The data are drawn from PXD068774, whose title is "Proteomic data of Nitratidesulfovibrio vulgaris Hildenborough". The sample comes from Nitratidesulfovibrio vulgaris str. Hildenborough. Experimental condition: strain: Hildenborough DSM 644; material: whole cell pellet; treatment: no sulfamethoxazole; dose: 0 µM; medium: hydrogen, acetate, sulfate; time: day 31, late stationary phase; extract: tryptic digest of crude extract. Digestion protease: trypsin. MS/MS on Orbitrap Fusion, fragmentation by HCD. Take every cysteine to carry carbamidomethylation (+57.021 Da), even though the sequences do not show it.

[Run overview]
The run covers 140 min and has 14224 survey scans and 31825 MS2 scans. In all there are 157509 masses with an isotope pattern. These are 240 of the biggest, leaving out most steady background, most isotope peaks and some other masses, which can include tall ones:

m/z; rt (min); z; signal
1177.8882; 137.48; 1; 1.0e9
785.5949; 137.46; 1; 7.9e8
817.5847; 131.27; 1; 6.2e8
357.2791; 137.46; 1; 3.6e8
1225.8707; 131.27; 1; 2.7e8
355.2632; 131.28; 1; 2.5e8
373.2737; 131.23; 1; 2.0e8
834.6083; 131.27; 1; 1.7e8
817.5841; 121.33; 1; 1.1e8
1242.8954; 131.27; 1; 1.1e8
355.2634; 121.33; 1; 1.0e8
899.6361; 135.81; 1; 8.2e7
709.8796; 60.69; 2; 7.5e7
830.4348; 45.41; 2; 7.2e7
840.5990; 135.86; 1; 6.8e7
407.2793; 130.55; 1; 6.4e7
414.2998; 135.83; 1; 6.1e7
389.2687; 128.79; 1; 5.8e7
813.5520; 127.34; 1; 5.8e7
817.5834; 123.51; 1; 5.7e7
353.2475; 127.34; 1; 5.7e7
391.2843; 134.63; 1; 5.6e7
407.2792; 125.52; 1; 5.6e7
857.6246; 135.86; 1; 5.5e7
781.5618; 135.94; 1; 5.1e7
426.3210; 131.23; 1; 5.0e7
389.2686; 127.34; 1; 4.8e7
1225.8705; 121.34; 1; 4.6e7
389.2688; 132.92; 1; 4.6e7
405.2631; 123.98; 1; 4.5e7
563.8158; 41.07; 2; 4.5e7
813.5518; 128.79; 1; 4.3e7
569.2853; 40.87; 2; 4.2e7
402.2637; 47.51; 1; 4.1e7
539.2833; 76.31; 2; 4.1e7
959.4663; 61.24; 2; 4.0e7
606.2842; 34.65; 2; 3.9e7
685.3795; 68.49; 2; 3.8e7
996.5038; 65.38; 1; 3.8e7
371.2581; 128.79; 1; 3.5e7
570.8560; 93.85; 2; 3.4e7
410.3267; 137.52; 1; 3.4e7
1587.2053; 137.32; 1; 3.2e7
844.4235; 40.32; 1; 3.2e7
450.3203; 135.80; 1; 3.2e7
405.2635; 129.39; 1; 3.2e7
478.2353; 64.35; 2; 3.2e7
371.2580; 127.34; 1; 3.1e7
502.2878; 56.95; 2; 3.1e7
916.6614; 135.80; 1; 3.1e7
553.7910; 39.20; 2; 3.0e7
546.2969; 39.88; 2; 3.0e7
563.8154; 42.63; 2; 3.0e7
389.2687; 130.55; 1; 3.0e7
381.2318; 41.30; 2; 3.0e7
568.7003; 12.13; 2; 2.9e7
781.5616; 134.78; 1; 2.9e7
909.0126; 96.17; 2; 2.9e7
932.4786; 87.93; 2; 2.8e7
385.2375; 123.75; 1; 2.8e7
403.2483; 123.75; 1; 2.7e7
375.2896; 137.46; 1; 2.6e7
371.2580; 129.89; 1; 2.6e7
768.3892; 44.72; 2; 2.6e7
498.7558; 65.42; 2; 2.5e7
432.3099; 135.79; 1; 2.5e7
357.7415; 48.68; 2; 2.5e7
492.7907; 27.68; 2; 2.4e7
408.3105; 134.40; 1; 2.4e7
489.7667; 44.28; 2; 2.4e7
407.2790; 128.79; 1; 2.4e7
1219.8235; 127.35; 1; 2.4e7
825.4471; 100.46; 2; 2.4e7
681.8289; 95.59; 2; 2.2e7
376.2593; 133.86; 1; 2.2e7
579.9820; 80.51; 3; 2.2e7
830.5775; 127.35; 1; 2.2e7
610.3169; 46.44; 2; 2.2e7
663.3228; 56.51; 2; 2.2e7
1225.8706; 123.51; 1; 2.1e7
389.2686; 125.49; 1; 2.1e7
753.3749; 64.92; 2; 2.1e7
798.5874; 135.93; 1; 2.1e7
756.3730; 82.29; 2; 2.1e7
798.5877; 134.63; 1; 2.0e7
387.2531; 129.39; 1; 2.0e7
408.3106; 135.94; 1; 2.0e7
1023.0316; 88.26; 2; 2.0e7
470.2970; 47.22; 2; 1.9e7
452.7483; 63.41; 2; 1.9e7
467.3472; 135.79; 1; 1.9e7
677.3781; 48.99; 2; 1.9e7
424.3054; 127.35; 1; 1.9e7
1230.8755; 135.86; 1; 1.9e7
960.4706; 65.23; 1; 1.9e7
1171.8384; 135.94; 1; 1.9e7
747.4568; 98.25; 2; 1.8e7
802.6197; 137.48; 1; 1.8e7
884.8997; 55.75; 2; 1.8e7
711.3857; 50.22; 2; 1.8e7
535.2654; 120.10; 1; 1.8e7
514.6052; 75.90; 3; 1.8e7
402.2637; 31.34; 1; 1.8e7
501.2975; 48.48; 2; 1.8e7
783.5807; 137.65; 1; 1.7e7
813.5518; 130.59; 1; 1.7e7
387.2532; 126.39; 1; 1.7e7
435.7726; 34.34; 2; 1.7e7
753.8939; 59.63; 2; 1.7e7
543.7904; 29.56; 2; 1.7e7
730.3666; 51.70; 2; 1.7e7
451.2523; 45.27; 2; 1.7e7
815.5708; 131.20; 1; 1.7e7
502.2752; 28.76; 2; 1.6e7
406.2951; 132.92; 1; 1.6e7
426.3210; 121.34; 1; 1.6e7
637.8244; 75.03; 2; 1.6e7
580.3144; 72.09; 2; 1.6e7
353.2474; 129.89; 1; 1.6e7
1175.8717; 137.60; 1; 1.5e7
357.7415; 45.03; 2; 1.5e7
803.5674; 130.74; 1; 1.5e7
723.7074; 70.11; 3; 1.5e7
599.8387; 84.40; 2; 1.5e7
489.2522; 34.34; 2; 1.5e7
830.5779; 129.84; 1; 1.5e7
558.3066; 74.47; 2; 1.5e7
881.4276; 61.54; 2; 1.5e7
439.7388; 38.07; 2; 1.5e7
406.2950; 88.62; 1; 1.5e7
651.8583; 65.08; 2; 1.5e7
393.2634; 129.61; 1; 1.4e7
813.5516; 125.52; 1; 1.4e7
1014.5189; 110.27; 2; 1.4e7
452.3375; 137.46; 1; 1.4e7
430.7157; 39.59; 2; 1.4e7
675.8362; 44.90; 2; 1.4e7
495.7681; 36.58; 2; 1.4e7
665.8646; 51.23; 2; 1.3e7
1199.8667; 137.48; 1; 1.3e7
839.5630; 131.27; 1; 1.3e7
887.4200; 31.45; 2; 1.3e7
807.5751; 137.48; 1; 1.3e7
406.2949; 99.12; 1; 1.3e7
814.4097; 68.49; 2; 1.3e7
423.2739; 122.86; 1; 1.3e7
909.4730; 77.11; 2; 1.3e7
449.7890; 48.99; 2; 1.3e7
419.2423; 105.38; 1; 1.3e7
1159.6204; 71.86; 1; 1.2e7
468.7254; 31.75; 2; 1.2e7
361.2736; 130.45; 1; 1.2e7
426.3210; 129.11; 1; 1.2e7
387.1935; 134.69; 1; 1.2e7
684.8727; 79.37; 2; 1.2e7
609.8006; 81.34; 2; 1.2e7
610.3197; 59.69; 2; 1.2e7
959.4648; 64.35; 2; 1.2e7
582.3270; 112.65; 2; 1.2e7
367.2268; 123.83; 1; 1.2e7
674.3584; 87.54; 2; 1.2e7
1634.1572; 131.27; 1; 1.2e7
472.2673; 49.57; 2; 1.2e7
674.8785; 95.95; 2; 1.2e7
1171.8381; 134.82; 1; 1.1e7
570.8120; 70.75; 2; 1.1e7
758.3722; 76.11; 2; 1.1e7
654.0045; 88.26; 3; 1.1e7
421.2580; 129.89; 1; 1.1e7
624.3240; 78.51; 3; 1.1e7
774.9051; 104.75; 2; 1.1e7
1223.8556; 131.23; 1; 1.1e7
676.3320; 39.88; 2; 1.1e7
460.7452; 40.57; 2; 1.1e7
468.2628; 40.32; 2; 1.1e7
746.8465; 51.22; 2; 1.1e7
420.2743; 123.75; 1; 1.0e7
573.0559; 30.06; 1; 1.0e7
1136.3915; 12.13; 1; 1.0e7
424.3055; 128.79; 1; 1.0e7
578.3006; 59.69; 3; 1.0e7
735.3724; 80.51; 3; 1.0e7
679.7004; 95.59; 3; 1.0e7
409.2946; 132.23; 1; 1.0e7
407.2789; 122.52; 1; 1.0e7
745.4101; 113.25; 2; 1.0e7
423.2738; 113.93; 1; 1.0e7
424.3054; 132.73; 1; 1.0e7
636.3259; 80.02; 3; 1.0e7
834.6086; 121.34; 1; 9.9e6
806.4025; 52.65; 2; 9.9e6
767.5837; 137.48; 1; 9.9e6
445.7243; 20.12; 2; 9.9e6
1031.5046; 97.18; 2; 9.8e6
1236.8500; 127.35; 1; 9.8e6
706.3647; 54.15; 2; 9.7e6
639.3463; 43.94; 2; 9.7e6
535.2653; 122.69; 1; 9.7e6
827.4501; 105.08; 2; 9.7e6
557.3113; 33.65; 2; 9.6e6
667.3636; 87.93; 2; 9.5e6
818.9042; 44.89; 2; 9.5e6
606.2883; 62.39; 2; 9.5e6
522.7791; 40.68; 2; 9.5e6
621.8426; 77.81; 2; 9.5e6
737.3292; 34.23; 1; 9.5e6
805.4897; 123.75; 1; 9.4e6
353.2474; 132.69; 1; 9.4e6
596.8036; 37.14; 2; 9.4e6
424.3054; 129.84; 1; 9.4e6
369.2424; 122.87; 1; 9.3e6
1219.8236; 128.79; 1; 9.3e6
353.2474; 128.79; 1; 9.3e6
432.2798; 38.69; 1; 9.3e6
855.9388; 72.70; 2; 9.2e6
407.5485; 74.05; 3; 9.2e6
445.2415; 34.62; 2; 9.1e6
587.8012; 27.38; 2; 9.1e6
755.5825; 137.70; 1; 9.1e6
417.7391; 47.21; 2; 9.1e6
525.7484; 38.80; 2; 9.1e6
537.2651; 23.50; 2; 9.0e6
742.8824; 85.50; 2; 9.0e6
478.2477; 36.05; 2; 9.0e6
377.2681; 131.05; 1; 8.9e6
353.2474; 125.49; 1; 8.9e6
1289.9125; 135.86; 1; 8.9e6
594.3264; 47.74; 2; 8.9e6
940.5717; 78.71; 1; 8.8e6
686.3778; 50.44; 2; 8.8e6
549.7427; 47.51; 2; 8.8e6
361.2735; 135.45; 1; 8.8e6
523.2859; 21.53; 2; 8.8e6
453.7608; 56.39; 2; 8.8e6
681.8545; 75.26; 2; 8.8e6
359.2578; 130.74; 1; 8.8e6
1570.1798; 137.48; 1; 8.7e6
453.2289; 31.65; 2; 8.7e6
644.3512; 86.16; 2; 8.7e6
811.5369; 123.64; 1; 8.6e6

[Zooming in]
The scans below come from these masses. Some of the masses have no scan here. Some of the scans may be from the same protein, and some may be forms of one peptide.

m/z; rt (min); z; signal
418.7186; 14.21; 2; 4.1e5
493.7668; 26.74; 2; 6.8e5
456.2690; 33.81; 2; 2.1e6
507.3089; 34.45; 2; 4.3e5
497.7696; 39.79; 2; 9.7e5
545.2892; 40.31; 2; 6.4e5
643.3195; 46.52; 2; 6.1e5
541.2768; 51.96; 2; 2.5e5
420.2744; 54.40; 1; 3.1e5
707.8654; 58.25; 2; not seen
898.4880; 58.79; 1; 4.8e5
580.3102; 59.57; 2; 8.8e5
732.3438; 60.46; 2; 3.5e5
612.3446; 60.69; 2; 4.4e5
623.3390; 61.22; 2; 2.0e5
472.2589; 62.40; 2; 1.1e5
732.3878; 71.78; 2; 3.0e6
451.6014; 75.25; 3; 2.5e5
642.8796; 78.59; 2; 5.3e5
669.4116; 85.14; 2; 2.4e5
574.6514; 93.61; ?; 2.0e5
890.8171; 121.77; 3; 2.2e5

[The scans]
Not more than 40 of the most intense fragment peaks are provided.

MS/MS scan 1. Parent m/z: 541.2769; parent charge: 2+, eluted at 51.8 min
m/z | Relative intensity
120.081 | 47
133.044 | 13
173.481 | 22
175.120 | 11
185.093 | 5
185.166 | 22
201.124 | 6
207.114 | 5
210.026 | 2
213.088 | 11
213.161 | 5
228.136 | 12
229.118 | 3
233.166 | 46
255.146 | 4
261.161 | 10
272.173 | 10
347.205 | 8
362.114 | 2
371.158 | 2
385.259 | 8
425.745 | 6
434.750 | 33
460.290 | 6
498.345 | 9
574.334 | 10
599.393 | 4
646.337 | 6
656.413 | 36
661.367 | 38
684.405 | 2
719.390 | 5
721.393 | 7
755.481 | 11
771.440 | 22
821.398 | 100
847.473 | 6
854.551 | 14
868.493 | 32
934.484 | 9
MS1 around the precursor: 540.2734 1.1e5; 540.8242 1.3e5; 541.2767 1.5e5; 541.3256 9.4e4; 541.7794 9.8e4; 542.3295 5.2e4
Fragment matches:
y_7+: 821.398
Imm-F: 120.081
a_2+: 233.166
y_6+: 661.367
Imm-C(cam): 133.044
int NL: 228.136
y_1+: 175.120
y_5+: 574.334
b_2+: 261.161
y_8+: 934.484
y_3+: 347.205
y_4+: 460.290
int CSN: 362.114
Leading candidate: FLCSNLTAR
Confidence in the match: 0.99
From: Tryptophan synthase beta chain (trpB-1, Q72FX8)

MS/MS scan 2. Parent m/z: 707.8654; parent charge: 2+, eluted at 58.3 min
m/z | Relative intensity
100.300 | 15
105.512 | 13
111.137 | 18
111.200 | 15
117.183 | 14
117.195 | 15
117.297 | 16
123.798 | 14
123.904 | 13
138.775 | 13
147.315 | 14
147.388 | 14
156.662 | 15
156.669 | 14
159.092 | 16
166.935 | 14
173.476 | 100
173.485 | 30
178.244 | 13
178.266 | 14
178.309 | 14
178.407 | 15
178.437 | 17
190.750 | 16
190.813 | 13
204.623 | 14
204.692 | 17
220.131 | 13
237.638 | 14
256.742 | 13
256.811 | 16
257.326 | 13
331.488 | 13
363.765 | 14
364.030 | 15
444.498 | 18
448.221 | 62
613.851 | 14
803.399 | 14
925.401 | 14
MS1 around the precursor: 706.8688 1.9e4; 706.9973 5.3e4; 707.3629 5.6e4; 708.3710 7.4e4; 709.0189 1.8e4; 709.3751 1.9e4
Fragment matches: none
Leading candidate: unknown

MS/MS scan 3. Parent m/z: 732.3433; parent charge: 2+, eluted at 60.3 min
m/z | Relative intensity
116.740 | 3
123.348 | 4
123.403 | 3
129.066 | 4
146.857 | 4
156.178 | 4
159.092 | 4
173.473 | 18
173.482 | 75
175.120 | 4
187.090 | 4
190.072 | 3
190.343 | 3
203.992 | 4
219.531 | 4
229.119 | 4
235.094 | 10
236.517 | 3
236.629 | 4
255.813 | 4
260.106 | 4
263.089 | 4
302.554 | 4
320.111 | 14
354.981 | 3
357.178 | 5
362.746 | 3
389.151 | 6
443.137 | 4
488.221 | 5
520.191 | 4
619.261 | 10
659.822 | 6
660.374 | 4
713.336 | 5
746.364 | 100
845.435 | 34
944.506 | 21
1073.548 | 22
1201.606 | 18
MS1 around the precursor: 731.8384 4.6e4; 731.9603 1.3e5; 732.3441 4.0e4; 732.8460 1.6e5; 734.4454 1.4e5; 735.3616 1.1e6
Fragment matches:
y_7+: 746.364
y_8+: 845.435
y_10+: 1073.548
y_9+: 944.506
y_12+: 1201.606
b_3+: 320.111
a_2+: 235.094
b_6+: 619.261
int MGAE: 389.151
int GAEV: 357.178
int EV: 229.119
b_2+: 263.089
b_5+: 520.191
int MGA: 260.106
y_1+: 175.120
int GA: 129.066
Leading candidate: MMGAEVVPAMSGQR
Confidence in the match: 0.99
From: Tryptophan synthase beta chain (trpB-1, Q72FX8)

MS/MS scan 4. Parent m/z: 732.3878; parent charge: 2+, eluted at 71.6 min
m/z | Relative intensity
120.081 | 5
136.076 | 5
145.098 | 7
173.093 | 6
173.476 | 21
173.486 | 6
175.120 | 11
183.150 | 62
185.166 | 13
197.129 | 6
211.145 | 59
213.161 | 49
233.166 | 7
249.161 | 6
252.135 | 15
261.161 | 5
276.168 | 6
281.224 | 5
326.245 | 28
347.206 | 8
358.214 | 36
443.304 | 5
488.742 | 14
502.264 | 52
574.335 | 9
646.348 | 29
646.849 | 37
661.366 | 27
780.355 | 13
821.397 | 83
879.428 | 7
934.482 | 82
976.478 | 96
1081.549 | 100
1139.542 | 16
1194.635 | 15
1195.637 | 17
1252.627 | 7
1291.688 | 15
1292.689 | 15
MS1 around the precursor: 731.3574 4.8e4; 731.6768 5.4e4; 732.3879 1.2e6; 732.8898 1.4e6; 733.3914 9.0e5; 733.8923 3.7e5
Compared with scan 1, the neutral mass is about 382.22 Da heavier. Recurring here: that scan's y_1+, y_3+, y_5+, y_6+, y_7+ and y_8+.
Fragment matches:
y_9+: 1081.549
y_7+: 821.397
y_8+: 934.482
int PL-CO: 183.150
int PL: 211.145
y_11++ iso1: 646.849
int PLF: 358.214
y_11++: 646.348
y_6+: 661.366
y_10+ iso1: 1195.637
b_3-H2O+: 252.135
y_11+ iso1: 1292.689
y_10+: 1194.635
y_11+: 1291.688
y_1+: 175.120
y_5+: 574.335
y_3+: 347.206
int LF-CO: 233.166
a_2+: 145.098
b_2+: 173.093
Imm-F: 120.081
int LF: 261.161
Leading candidate: ATPLFLCSNLTAR
Confidence in the match: 0.99
From: Tryptophan synthase beta chain (trpB-1, Q72FX8)
Probably co-isolated: VLLYPVYDPETR (2+), giving b_2+ 213.161, y_2+ 276.168, b_3+ 326.245, y_4+ 502.264, y_6+ 780.355, y_7+ 879.428, y_8+ 976.478, y_9+ 1139.542, y_10+ 1252.627

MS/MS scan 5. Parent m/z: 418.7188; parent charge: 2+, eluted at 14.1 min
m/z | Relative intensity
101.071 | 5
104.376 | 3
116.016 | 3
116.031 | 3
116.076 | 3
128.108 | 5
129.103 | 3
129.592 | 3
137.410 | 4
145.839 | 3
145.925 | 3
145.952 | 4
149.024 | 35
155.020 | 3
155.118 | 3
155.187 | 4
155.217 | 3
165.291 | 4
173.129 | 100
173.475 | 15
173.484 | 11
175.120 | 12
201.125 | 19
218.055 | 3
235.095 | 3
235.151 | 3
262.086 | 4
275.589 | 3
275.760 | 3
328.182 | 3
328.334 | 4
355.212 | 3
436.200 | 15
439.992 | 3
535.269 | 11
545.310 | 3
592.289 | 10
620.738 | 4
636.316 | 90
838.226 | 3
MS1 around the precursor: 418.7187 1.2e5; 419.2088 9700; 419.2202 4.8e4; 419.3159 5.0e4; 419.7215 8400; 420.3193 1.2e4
Fragment matches:
a_2+: 173.129
y_5+: 636.316
b_2+: 201.125
y_3+: 436.200
y_1+: 175.120
y_4+: 535.269
int CT: 262.086
Leading candidate: TVTVCTR
Confidence in the match: 0.55
Close rivals: anything else - 0.45
From: Large ribosomal subunit protein bL28 (rpmB, Q72CS2), if the peptide is right

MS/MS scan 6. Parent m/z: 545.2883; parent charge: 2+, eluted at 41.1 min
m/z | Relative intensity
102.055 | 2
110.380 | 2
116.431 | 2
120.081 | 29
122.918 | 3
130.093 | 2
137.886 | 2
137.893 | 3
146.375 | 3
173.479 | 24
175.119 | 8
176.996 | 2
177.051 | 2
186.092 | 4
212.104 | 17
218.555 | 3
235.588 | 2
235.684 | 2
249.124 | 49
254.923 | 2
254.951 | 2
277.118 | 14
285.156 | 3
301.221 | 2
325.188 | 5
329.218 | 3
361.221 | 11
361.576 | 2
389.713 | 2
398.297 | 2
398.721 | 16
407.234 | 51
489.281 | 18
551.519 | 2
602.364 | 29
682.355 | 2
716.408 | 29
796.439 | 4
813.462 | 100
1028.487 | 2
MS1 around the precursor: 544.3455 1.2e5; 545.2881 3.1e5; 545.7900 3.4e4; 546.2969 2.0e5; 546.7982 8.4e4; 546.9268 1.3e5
Fragment matches:
y_7+: 813.462
y_7++: 407.234
a_2+: 249.124
Imm-F: 120.081
y_5+: 602.364
y_6+: 716.408
y_4+: 489.281
int PN: 212.104
y_7-NH3++: 398.721
b_2+: 277.118
y_3+: 361.221
y_1+: 175.119
int PNL: 325.188
y_7-NH3+: 796.439
Imm-E: 102.055
Leading candidate: FEPNLQSVR
Confidence in the match: 0.99
From: Large ribosomal subunit protein bL28 (rpmB, Q72CS2)

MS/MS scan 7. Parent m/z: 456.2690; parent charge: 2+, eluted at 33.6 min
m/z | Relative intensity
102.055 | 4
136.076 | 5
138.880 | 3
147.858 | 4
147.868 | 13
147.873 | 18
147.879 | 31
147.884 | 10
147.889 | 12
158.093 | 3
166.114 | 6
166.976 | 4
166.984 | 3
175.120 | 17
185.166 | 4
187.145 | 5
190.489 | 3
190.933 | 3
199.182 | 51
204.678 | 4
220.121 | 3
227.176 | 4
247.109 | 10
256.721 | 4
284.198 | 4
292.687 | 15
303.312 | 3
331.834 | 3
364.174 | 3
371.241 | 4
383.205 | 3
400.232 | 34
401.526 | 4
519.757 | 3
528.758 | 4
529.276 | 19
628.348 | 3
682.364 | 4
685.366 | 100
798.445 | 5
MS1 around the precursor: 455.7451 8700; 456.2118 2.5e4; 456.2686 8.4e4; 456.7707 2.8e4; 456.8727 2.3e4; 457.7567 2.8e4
Fragment matches:
y_7+: 685.366
a_2+: 199.182
y_4+: 400.232
y_5+: 529.276
y_1+: 175.120
y_8+: 798.445
b_2+: 227.176
b_3+: 284.198
Imm-E: 102.055
y_6+: 628.348
y_1-NH3+: 158.093
y_4-NH3+: 383.205
Leading candidate: LIGVEPAGR
Confidence in the match: 0.99
From: Tryptophan synthase beta chain (trpB-1, Q72FX8)

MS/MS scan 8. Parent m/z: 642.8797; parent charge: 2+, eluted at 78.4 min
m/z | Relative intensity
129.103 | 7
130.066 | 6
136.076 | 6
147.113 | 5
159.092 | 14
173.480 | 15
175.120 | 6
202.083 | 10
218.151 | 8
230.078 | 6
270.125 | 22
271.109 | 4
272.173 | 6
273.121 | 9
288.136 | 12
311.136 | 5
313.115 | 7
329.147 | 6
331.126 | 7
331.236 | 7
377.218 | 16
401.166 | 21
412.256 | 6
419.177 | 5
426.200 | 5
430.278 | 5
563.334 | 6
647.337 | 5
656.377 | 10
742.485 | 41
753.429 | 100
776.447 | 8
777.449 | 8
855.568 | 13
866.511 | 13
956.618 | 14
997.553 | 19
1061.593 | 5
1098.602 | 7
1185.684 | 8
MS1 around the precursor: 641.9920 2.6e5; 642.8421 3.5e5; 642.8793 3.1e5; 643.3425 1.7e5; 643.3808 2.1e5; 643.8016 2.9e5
Fragment matches:
y_7+: 742.485
y_9+: 956.618
y_8+: 855.568
y_2+: 218.151
y_11+: 1185.684
int N(+0.98)NT-H2O: 313.115
int N(+0.98)NT: 331.126
y_3+: 331.236
y_1-H2O+: 129.103
b_3+: 329.147
int IGQI: 412.256
y_1+: 147.113
b_3-H2O+: 311.136
Leading candidate: VN(+0.98)NTIGQILLAK
Confidence in the match: 0.75
Close rivals: VNN(+0.98)TIGQILLAK - 0.25
From: Tryptophan synthase beta chain (trpB-1, Q72FX8)

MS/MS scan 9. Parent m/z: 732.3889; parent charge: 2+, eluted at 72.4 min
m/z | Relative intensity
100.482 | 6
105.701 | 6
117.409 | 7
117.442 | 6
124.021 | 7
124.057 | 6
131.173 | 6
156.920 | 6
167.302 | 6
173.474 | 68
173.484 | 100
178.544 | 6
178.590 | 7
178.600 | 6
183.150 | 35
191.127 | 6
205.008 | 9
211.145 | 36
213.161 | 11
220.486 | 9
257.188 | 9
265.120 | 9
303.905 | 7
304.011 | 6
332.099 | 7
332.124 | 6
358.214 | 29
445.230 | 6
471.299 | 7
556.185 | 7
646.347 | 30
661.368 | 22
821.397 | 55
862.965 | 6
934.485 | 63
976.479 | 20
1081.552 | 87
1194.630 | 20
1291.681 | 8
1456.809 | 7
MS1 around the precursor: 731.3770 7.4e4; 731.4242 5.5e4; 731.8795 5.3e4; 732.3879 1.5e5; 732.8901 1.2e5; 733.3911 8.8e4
Same precursor as scan 4. Shared peaks include scan 4's y_6+, y_7+, y_8+, y_9+, y_10+, y_11+ and y_11++.
Fragment matches:
y_9+: 1081.552
y_8+: 934.485
y_7+: 821.397
y_11++: 646.347
int PLF: 358.214
y_6+: 661.368
y_10+: 1194.630
y_11+: 1291.681
int PLFL: 471.299
Leading candidate: ATPLFLCSNLTAR
Confidence in the match: 0.99
From: Tryptophan synthase beta chain (trpB-1, Q72FX8)

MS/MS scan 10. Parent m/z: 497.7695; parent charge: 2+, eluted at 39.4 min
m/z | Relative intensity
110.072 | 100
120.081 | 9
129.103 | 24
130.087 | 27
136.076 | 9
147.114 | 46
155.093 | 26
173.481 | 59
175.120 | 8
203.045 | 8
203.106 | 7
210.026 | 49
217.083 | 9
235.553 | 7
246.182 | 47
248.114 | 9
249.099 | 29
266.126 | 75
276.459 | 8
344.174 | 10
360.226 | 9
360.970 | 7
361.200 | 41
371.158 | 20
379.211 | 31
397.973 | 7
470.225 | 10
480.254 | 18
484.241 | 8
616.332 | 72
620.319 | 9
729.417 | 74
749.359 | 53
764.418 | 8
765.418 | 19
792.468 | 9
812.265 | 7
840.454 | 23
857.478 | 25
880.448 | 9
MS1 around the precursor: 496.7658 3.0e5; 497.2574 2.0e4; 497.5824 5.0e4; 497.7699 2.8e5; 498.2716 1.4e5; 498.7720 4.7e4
Fragment matches:
Imm-H: 110.072
b_2+: 266.126
y_7+: 729.417
y_6+: 616.332
b_7+: 749.359
y_2+: 246.182
y_1+: 147.114
b_3-H2O+: 361.200
b_3+: 379.211
b_2-NH3+: 249.099
y_1-NH3+: 130.087
y_8+: 857.478
y_1-H2O+: 129.103
y_8-NH3+: 840.454
int PSGE: 371.158
int PSGEV: 470.225
b_2-H2O+: 248.114
b_6+: 620.319
Leading candidate: HQLPSGEVK
Confidence in the match: 0.99
From: Large ribosomal subunit protein bL28 (rpmB, Q72CS2)

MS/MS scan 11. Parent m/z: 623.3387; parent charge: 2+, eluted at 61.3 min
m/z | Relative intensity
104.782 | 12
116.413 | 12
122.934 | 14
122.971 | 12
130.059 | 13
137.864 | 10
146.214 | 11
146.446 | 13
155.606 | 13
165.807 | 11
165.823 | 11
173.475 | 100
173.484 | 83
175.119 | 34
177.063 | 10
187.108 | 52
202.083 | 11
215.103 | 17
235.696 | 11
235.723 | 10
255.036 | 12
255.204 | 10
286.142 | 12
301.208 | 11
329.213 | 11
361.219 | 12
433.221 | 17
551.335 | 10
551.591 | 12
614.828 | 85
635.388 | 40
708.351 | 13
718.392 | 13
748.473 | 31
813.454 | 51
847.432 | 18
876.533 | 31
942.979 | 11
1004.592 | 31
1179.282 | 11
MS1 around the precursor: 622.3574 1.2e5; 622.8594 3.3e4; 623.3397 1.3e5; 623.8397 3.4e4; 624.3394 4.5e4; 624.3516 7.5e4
Relative to scan 6, this peptide measures about 156.10 Da heavier. Shared peaks include that scan's y_1+, y_3+ and y_7+. Shifted by that mass: scan 6's b_2+ to 433.221 (b_3+ here).
Fragment matches:
p-NH3++: 614.828
y_7+: 813.454
y_1+: 175.119
b_3+: 433.221
y_3+: 361.219
Leading candidate: RFEPNLQSVR
Confidence in the match: 0.90
From: Large ribosomal subunit protein bL28 (rpmB, Q72CS2)

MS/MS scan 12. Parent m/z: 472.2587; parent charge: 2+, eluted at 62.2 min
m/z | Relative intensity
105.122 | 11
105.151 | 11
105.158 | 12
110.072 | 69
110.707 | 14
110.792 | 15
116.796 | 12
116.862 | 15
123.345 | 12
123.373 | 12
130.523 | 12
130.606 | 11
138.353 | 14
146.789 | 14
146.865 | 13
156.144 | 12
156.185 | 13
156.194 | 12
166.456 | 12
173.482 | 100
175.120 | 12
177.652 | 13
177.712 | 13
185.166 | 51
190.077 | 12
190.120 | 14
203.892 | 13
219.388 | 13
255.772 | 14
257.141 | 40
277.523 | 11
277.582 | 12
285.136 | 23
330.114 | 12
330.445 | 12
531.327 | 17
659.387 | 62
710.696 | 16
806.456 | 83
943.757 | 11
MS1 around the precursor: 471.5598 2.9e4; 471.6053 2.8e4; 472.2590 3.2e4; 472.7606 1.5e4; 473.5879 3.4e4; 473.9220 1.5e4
Fragment matches:
y_7+: 806.456
Imm-H: 110.072
y_6+: 659.387
a_2+: 257.141
b_2+: 285.136
y_5+: 531.327
y_1+: 175.120
Leading candidate: HFQSVIGR
Confidence in the match: 0.98
From: Tryptophan synthase beta chain (trpB-1, Q72FX8)

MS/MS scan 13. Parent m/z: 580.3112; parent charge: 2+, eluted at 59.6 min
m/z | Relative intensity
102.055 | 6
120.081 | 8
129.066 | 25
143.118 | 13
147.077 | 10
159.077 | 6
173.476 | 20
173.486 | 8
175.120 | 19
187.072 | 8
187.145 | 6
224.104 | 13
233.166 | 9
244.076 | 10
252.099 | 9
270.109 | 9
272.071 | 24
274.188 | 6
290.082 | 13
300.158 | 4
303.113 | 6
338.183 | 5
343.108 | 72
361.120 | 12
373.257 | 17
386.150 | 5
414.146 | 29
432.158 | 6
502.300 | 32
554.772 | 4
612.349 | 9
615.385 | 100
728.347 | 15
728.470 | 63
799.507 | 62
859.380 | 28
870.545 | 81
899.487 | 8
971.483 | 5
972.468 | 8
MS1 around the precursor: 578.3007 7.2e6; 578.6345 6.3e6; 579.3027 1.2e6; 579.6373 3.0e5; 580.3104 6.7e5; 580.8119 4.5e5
Fragment matches:
y_5+: 615.385
y_8+: 870.545
b_3-H2O+: 343.108
y_6+: 728.470
y_7+: 799.507
y_4+: 502.300
b_4-H2O+: 414.146
b_2-H2O+: 272.071
y_1+: 175.120
y_3+: 373.257
b_2+: 290.082
b_3+: 361.120
y_2+: 274.188
b_4+: 432.158
a_1+: 102.055
int CAA: 303.113
Leading candidate: ECAAILEVVR
Confidence in the match: 0.99
From: Ribosome-binding ATPase YchF (ychF, Q72C55)

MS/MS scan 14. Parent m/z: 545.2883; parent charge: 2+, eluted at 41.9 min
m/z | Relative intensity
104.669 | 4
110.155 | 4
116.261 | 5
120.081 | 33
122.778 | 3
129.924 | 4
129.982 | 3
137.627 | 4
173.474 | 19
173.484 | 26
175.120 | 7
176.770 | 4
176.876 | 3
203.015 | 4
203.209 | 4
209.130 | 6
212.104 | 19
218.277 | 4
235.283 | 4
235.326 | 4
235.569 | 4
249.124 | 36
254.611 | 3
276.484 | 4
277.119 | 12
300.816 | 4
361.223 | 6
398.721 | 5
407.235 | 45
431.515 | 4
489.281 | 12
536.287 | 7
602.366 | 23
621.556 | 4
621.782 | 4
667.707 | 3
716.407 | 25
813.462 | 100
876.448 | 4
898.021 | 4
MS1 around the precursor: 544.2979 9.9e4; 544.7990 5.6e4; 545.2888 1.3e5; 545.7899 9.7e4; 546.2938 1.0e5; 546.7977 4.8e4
Same precursor as scan 6. The peaks in common include that scan's b_2+, y_1+, y_3+, y_4+, y_5+, y_6+, y_7+ and y_7++.
Fragment matches:
y_7+: 813.462
y_7++: 407.235
a_2+: 249.124
Imm-F: 120.081
y_6+: 716.407
y_5+: 602.366
int PN: 212.104
b_2+: 277.119
y_4+: 489.281
p-H2O++: 536.287
y_1+: 175.120
y_3+: 361.223
y_7-NH3++: 398.721
Leading candidate: FEPNLQSVR
Confidence in the match: 0.99
From: Large ribosomal subunit protein bL28 (rpmB, Q72CS2)

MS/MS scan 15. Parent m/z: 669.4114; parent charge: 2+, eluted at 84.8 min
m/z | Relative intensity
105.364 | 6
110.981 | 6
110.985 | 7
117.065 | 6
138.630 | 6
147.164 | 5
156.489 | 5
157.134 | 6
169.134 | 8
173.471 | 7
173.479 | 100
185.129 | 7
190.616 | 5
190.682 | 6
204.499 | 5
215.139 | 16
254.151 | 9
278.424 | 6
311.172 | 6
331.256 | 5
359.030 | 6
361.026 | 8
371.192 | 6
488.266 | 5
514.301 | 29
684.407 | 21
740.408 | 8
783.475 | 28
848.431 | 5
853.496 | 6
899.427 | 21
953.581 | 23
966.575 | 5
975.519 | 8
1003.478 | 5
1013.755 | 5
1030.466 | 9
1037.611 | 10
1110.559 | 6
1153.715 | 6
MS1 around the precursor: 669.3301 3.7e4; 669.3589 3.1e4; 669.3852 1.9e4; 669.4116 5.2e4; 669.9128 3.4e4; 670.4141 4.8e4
Fragment matches:
y_5+: 514.301
y_8+: 783.475
y_10+: 953.581
y_7+: 684.407
b_3-H2O+: 254.151
b_2+: 185.129
int PNV: 311.172
a_2+: 157.134
Leading candidate: ALSIGIVGLPNVGK
Confidence in the match: 0.90
From: Ribosome-binding ATPase YchF (ychF, Q72C55)
Probably co-isolated: EAVALLLEHSVR (2+), giving b_4+ 371.192, y_6+ 740.408, y_7+ 853.496, y_8+ 966.575, y_9+ 1037.611

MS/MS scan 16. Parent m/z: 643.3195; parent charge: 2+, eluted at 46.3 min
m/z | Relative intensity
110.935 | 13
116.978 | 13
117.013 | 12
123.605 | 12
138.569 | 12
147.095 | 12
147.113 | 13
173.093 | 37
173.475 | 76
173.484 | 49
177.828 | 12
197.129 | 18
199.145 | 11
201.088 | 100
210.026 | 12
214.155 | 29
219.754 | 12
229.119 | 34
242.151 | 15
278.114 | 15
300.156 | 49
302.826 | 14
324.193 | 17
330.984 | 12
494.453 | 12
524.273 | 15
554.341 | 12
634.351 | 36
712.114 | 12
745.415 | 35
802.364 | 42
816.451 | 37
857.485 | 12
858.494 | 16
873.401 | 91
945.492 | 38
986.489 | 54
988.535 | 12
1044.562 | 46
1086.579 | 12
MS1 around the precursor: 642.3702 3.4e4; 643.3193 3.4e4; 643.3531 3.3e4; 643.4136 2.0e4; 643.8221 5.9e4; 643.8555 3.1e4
Fragment matches:
b_2+: 201.088
y_7+: 873.401
y_8+: 986.489
b_3+: 300.156
y_6+: 802.364
a_2+: 173.093
y_4+: 524.273
y_1+: 147.113
Leading candidate: AEVIAYDDYVK
Confidence in the match: 0.99
From: Ribosome-binding ATPase YchF (ychF, Q72C55)
Probably co-isolated: QLVEAGAEVEIK (2+), giving b_2+ 242.151, y_7+ 745.415, y_8+ 816.451, y_9+ 945.492, y_10+ 1044.562

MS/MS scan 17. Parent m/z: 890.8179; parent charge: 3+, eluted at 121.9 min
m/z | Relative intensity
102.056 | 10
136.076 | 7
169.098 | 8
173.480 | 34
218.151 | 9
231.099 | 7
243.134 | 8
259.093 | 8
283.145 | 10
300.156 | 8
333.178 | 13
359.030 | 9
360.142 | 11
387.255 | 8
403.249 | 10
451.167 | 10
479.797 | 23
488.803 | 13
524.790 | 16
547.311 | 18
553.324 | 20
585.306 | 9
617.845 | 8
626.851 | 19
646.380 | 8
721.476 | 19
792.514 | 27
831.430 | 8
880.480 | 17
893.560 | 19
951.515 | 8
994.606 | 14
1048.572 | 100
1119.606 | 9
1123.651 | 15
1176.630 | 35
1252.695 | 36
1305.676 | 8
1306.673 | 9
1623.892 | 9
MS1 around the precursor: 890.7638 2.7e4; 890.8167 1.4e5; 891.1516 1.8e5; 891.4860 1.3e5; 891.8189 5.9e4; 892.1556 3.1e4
Fragment matches:
Imm-E: 102.056
b_10+: 1119.606
Leading candidate: MIVFSLRNASIISEVTIVNNQGHK
Confidence in the match: 0.25
Close rivals: anything else - 0.75
From: Uncharacterized protein (DVU_0672, Q72EA6), if the peptide is right

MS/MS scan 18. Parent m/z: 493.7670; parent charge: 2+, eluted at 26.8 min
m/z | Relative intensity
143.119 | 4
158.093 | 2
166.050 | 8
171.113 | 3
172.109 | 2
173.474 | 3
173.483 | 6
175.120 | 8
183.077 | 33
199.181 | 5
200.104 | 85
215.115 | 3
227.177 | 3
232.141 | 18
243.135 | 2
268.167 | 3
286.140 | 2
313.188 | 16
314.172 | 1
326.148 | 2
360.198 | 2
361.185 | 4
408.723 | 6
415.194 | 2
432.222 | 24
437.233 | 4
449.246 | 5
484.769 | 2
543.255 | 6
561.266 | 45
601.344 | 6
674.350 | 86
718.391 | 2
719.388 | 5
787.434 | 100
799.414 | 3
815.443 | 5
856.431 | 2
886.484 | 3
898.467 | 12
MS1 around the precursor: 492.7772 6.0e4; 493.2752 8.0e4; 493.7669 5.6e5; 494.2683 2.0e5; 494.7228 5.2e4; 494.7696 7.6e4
Fragment matches:
y_7+: 787.434
y_6+: 674.350
b_2+: 200.104
y_5+: 561.266
b_2-NH3+: 183.077
y_4+: 432.222
y_2+: 232.141
b_3+: 313.188
y_8-NH3+: 898.467
y_1+: 175.120
y_5-H2O+: 543.255
int IL-CO: 199.181
y_8-H2O++: 449.246
y_3+: 361.185
int IL: 227.177
y_2-NH3+: 215.115
int LE: 243.135
y_1-NH3+: 158.093
y_4-NH3+: 415.194
a_2+: 172.109
int LEA: 314.172
Leading candidate: AQILEAEGR
Confidence in the match: 0.99
From: Tryptophan synthase beta chain (trpB-1, Q72FX8)

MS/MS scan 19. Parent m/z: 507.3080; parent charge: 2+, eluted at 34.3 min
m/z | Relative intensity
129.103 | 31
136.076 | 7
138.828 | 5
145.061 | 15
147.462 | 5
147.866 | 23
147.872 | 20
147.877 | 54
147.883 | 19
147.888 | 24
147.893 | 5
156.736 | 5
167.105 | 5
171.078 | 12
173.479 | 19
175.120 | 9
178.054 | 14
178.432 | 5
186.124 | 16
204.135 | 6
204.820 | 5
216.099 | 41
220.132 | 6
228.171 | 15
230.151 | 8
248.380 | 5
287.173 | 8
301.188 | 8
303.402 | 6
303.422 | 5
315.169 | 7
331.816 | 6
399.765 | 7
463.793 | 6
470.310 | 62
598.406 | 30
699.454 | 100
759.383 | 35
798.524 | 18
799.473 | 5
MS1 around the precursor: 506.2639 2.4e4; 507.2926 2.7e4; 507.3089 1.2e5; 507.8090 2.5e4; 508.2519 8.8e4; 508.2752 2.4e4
Fragment matches:
y_6+: 699.454
y_4+: 470.310
b_3+: 216.099
y_5+: 598.406
y_7+: 798.524
b_2+: 145.061
y_1+: 175.120
a_4+: 287.173
int TK: 230.151
b_4+: 315.169
y_7++: 399.765
y_9++: 463.793
Leading candidate: SGAVTKPVVR
Confidence in the match: 0.99
From: Large ribosomal subunit protein bL28 (rpmB, Q72CS2)

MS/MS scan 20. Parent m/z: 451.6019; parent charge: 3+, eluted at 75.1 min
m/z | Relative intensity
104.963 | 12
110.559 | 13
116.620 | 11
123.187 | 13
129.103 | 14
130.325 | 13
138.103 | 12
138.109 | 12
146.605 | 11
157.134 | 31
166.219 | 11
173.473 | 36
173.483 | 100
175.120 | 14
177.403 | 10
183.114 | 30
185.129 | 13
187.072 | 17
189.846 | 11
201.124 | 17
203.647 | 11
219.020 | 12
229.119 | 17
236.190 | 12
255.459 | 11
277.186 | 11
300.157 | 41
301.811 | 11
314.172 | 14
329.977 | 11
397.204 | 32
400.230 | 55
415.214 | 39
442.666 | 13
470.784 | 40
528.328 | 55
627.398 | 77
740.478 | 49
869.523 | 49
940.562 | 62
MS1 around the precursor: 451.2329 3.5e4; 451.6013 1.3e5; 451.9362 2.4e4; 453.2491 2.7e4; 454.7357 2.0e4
Fragment matches:
y_5+: 627.398
y_8+: 940.562
y_4+: 528.328
y_3+: 400.230
y_6+: 740.478
y_7+: 869.523
b_3+: 300.157
y_8++: 470.784
int AL-CO: 157.134
b_2+: 229.119
a_2+: 201.124
int DA: 187.072
int LAE: 314.172
y_1+: 175.120
int AL: 185.129
Leading candidate: LDALAEIVKPQR
Confidence in the match: 0.99
From: Ribosome-binding ATPase YchF (ychF, Q72C55)

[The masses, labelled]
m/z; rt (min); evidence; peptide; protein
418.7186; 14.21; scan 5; TVTVCTR (uncertain); rpmB, if the peptide is right
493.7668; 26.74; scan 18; AQILEAEGR; trpB-1
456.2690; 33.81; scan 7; LIGVEPAGR; trpB-1
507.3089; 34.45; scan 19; SGAVTKPVVR; rpmB
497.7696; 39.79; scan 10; HQLPSGEVK; rpmB
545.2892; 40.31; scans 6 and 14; FEPNLQSVR; rpmB
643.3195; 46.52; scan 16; AEVIAYDDYVK; ychF
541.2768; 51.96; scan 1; FLCSNLTAR; trpB-1
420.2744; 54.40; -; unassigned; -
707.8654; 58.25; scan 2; unassigned; -
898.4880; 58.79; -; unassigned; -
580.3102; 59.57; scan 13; ECAAILEVVR; ychF
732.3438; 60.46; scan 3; MMGAEVVPAMSGQR; trpB-1
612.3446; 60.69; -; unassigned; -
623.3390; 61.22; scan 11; RFEPNLQSVR; rpmB
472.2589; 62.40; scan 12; HFQSVIGR; trpB-1
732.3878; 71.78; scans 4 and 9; ATPLFLCSNLTAR; trpB-1
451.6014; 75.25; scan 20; LDALAEIVKPQR; ychF
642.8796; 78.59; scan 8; VN(+0.98)NTIGQILLAK (site uncertain); trpB-1
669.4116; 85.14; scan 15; ALSIGIVGLPNVGK; ychF
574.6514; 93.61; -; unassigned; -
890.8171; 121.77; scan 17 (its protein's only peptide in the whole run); MIVFSLRNASIISEVTIVNNQGHK (only a guess); Uncharacterized protein (Q72EA6), if the peptide is right (rests on one peptide)

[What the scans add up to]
- Scans 1, 3, 4, 7, 8, 9, 12 and 18: 7 peptides of Tryptophan synthase beta chain (trpB-1, Q72FX8). These scans cover residues 65-77, 98-109, 161-174, 213-220, 224-232 and 262-270 of its 414 residues.
- Scans 6, 10, 11, 14 and 19: 4 peptides of Large ribosomal subunit protein bL28 (rpmB, Q72CS2). These scans cover residues 28-46 and 57-66 of its 69 residues. Scan 5 may belong here too.
- Scans 13, 15, 16 and 20: 4 peptides of Ribosome-binding ATPase YchF (ychF, Q72C55). These scans cover residues 2-15, 52-63, 97-106 and 322-332 of its 366 residues.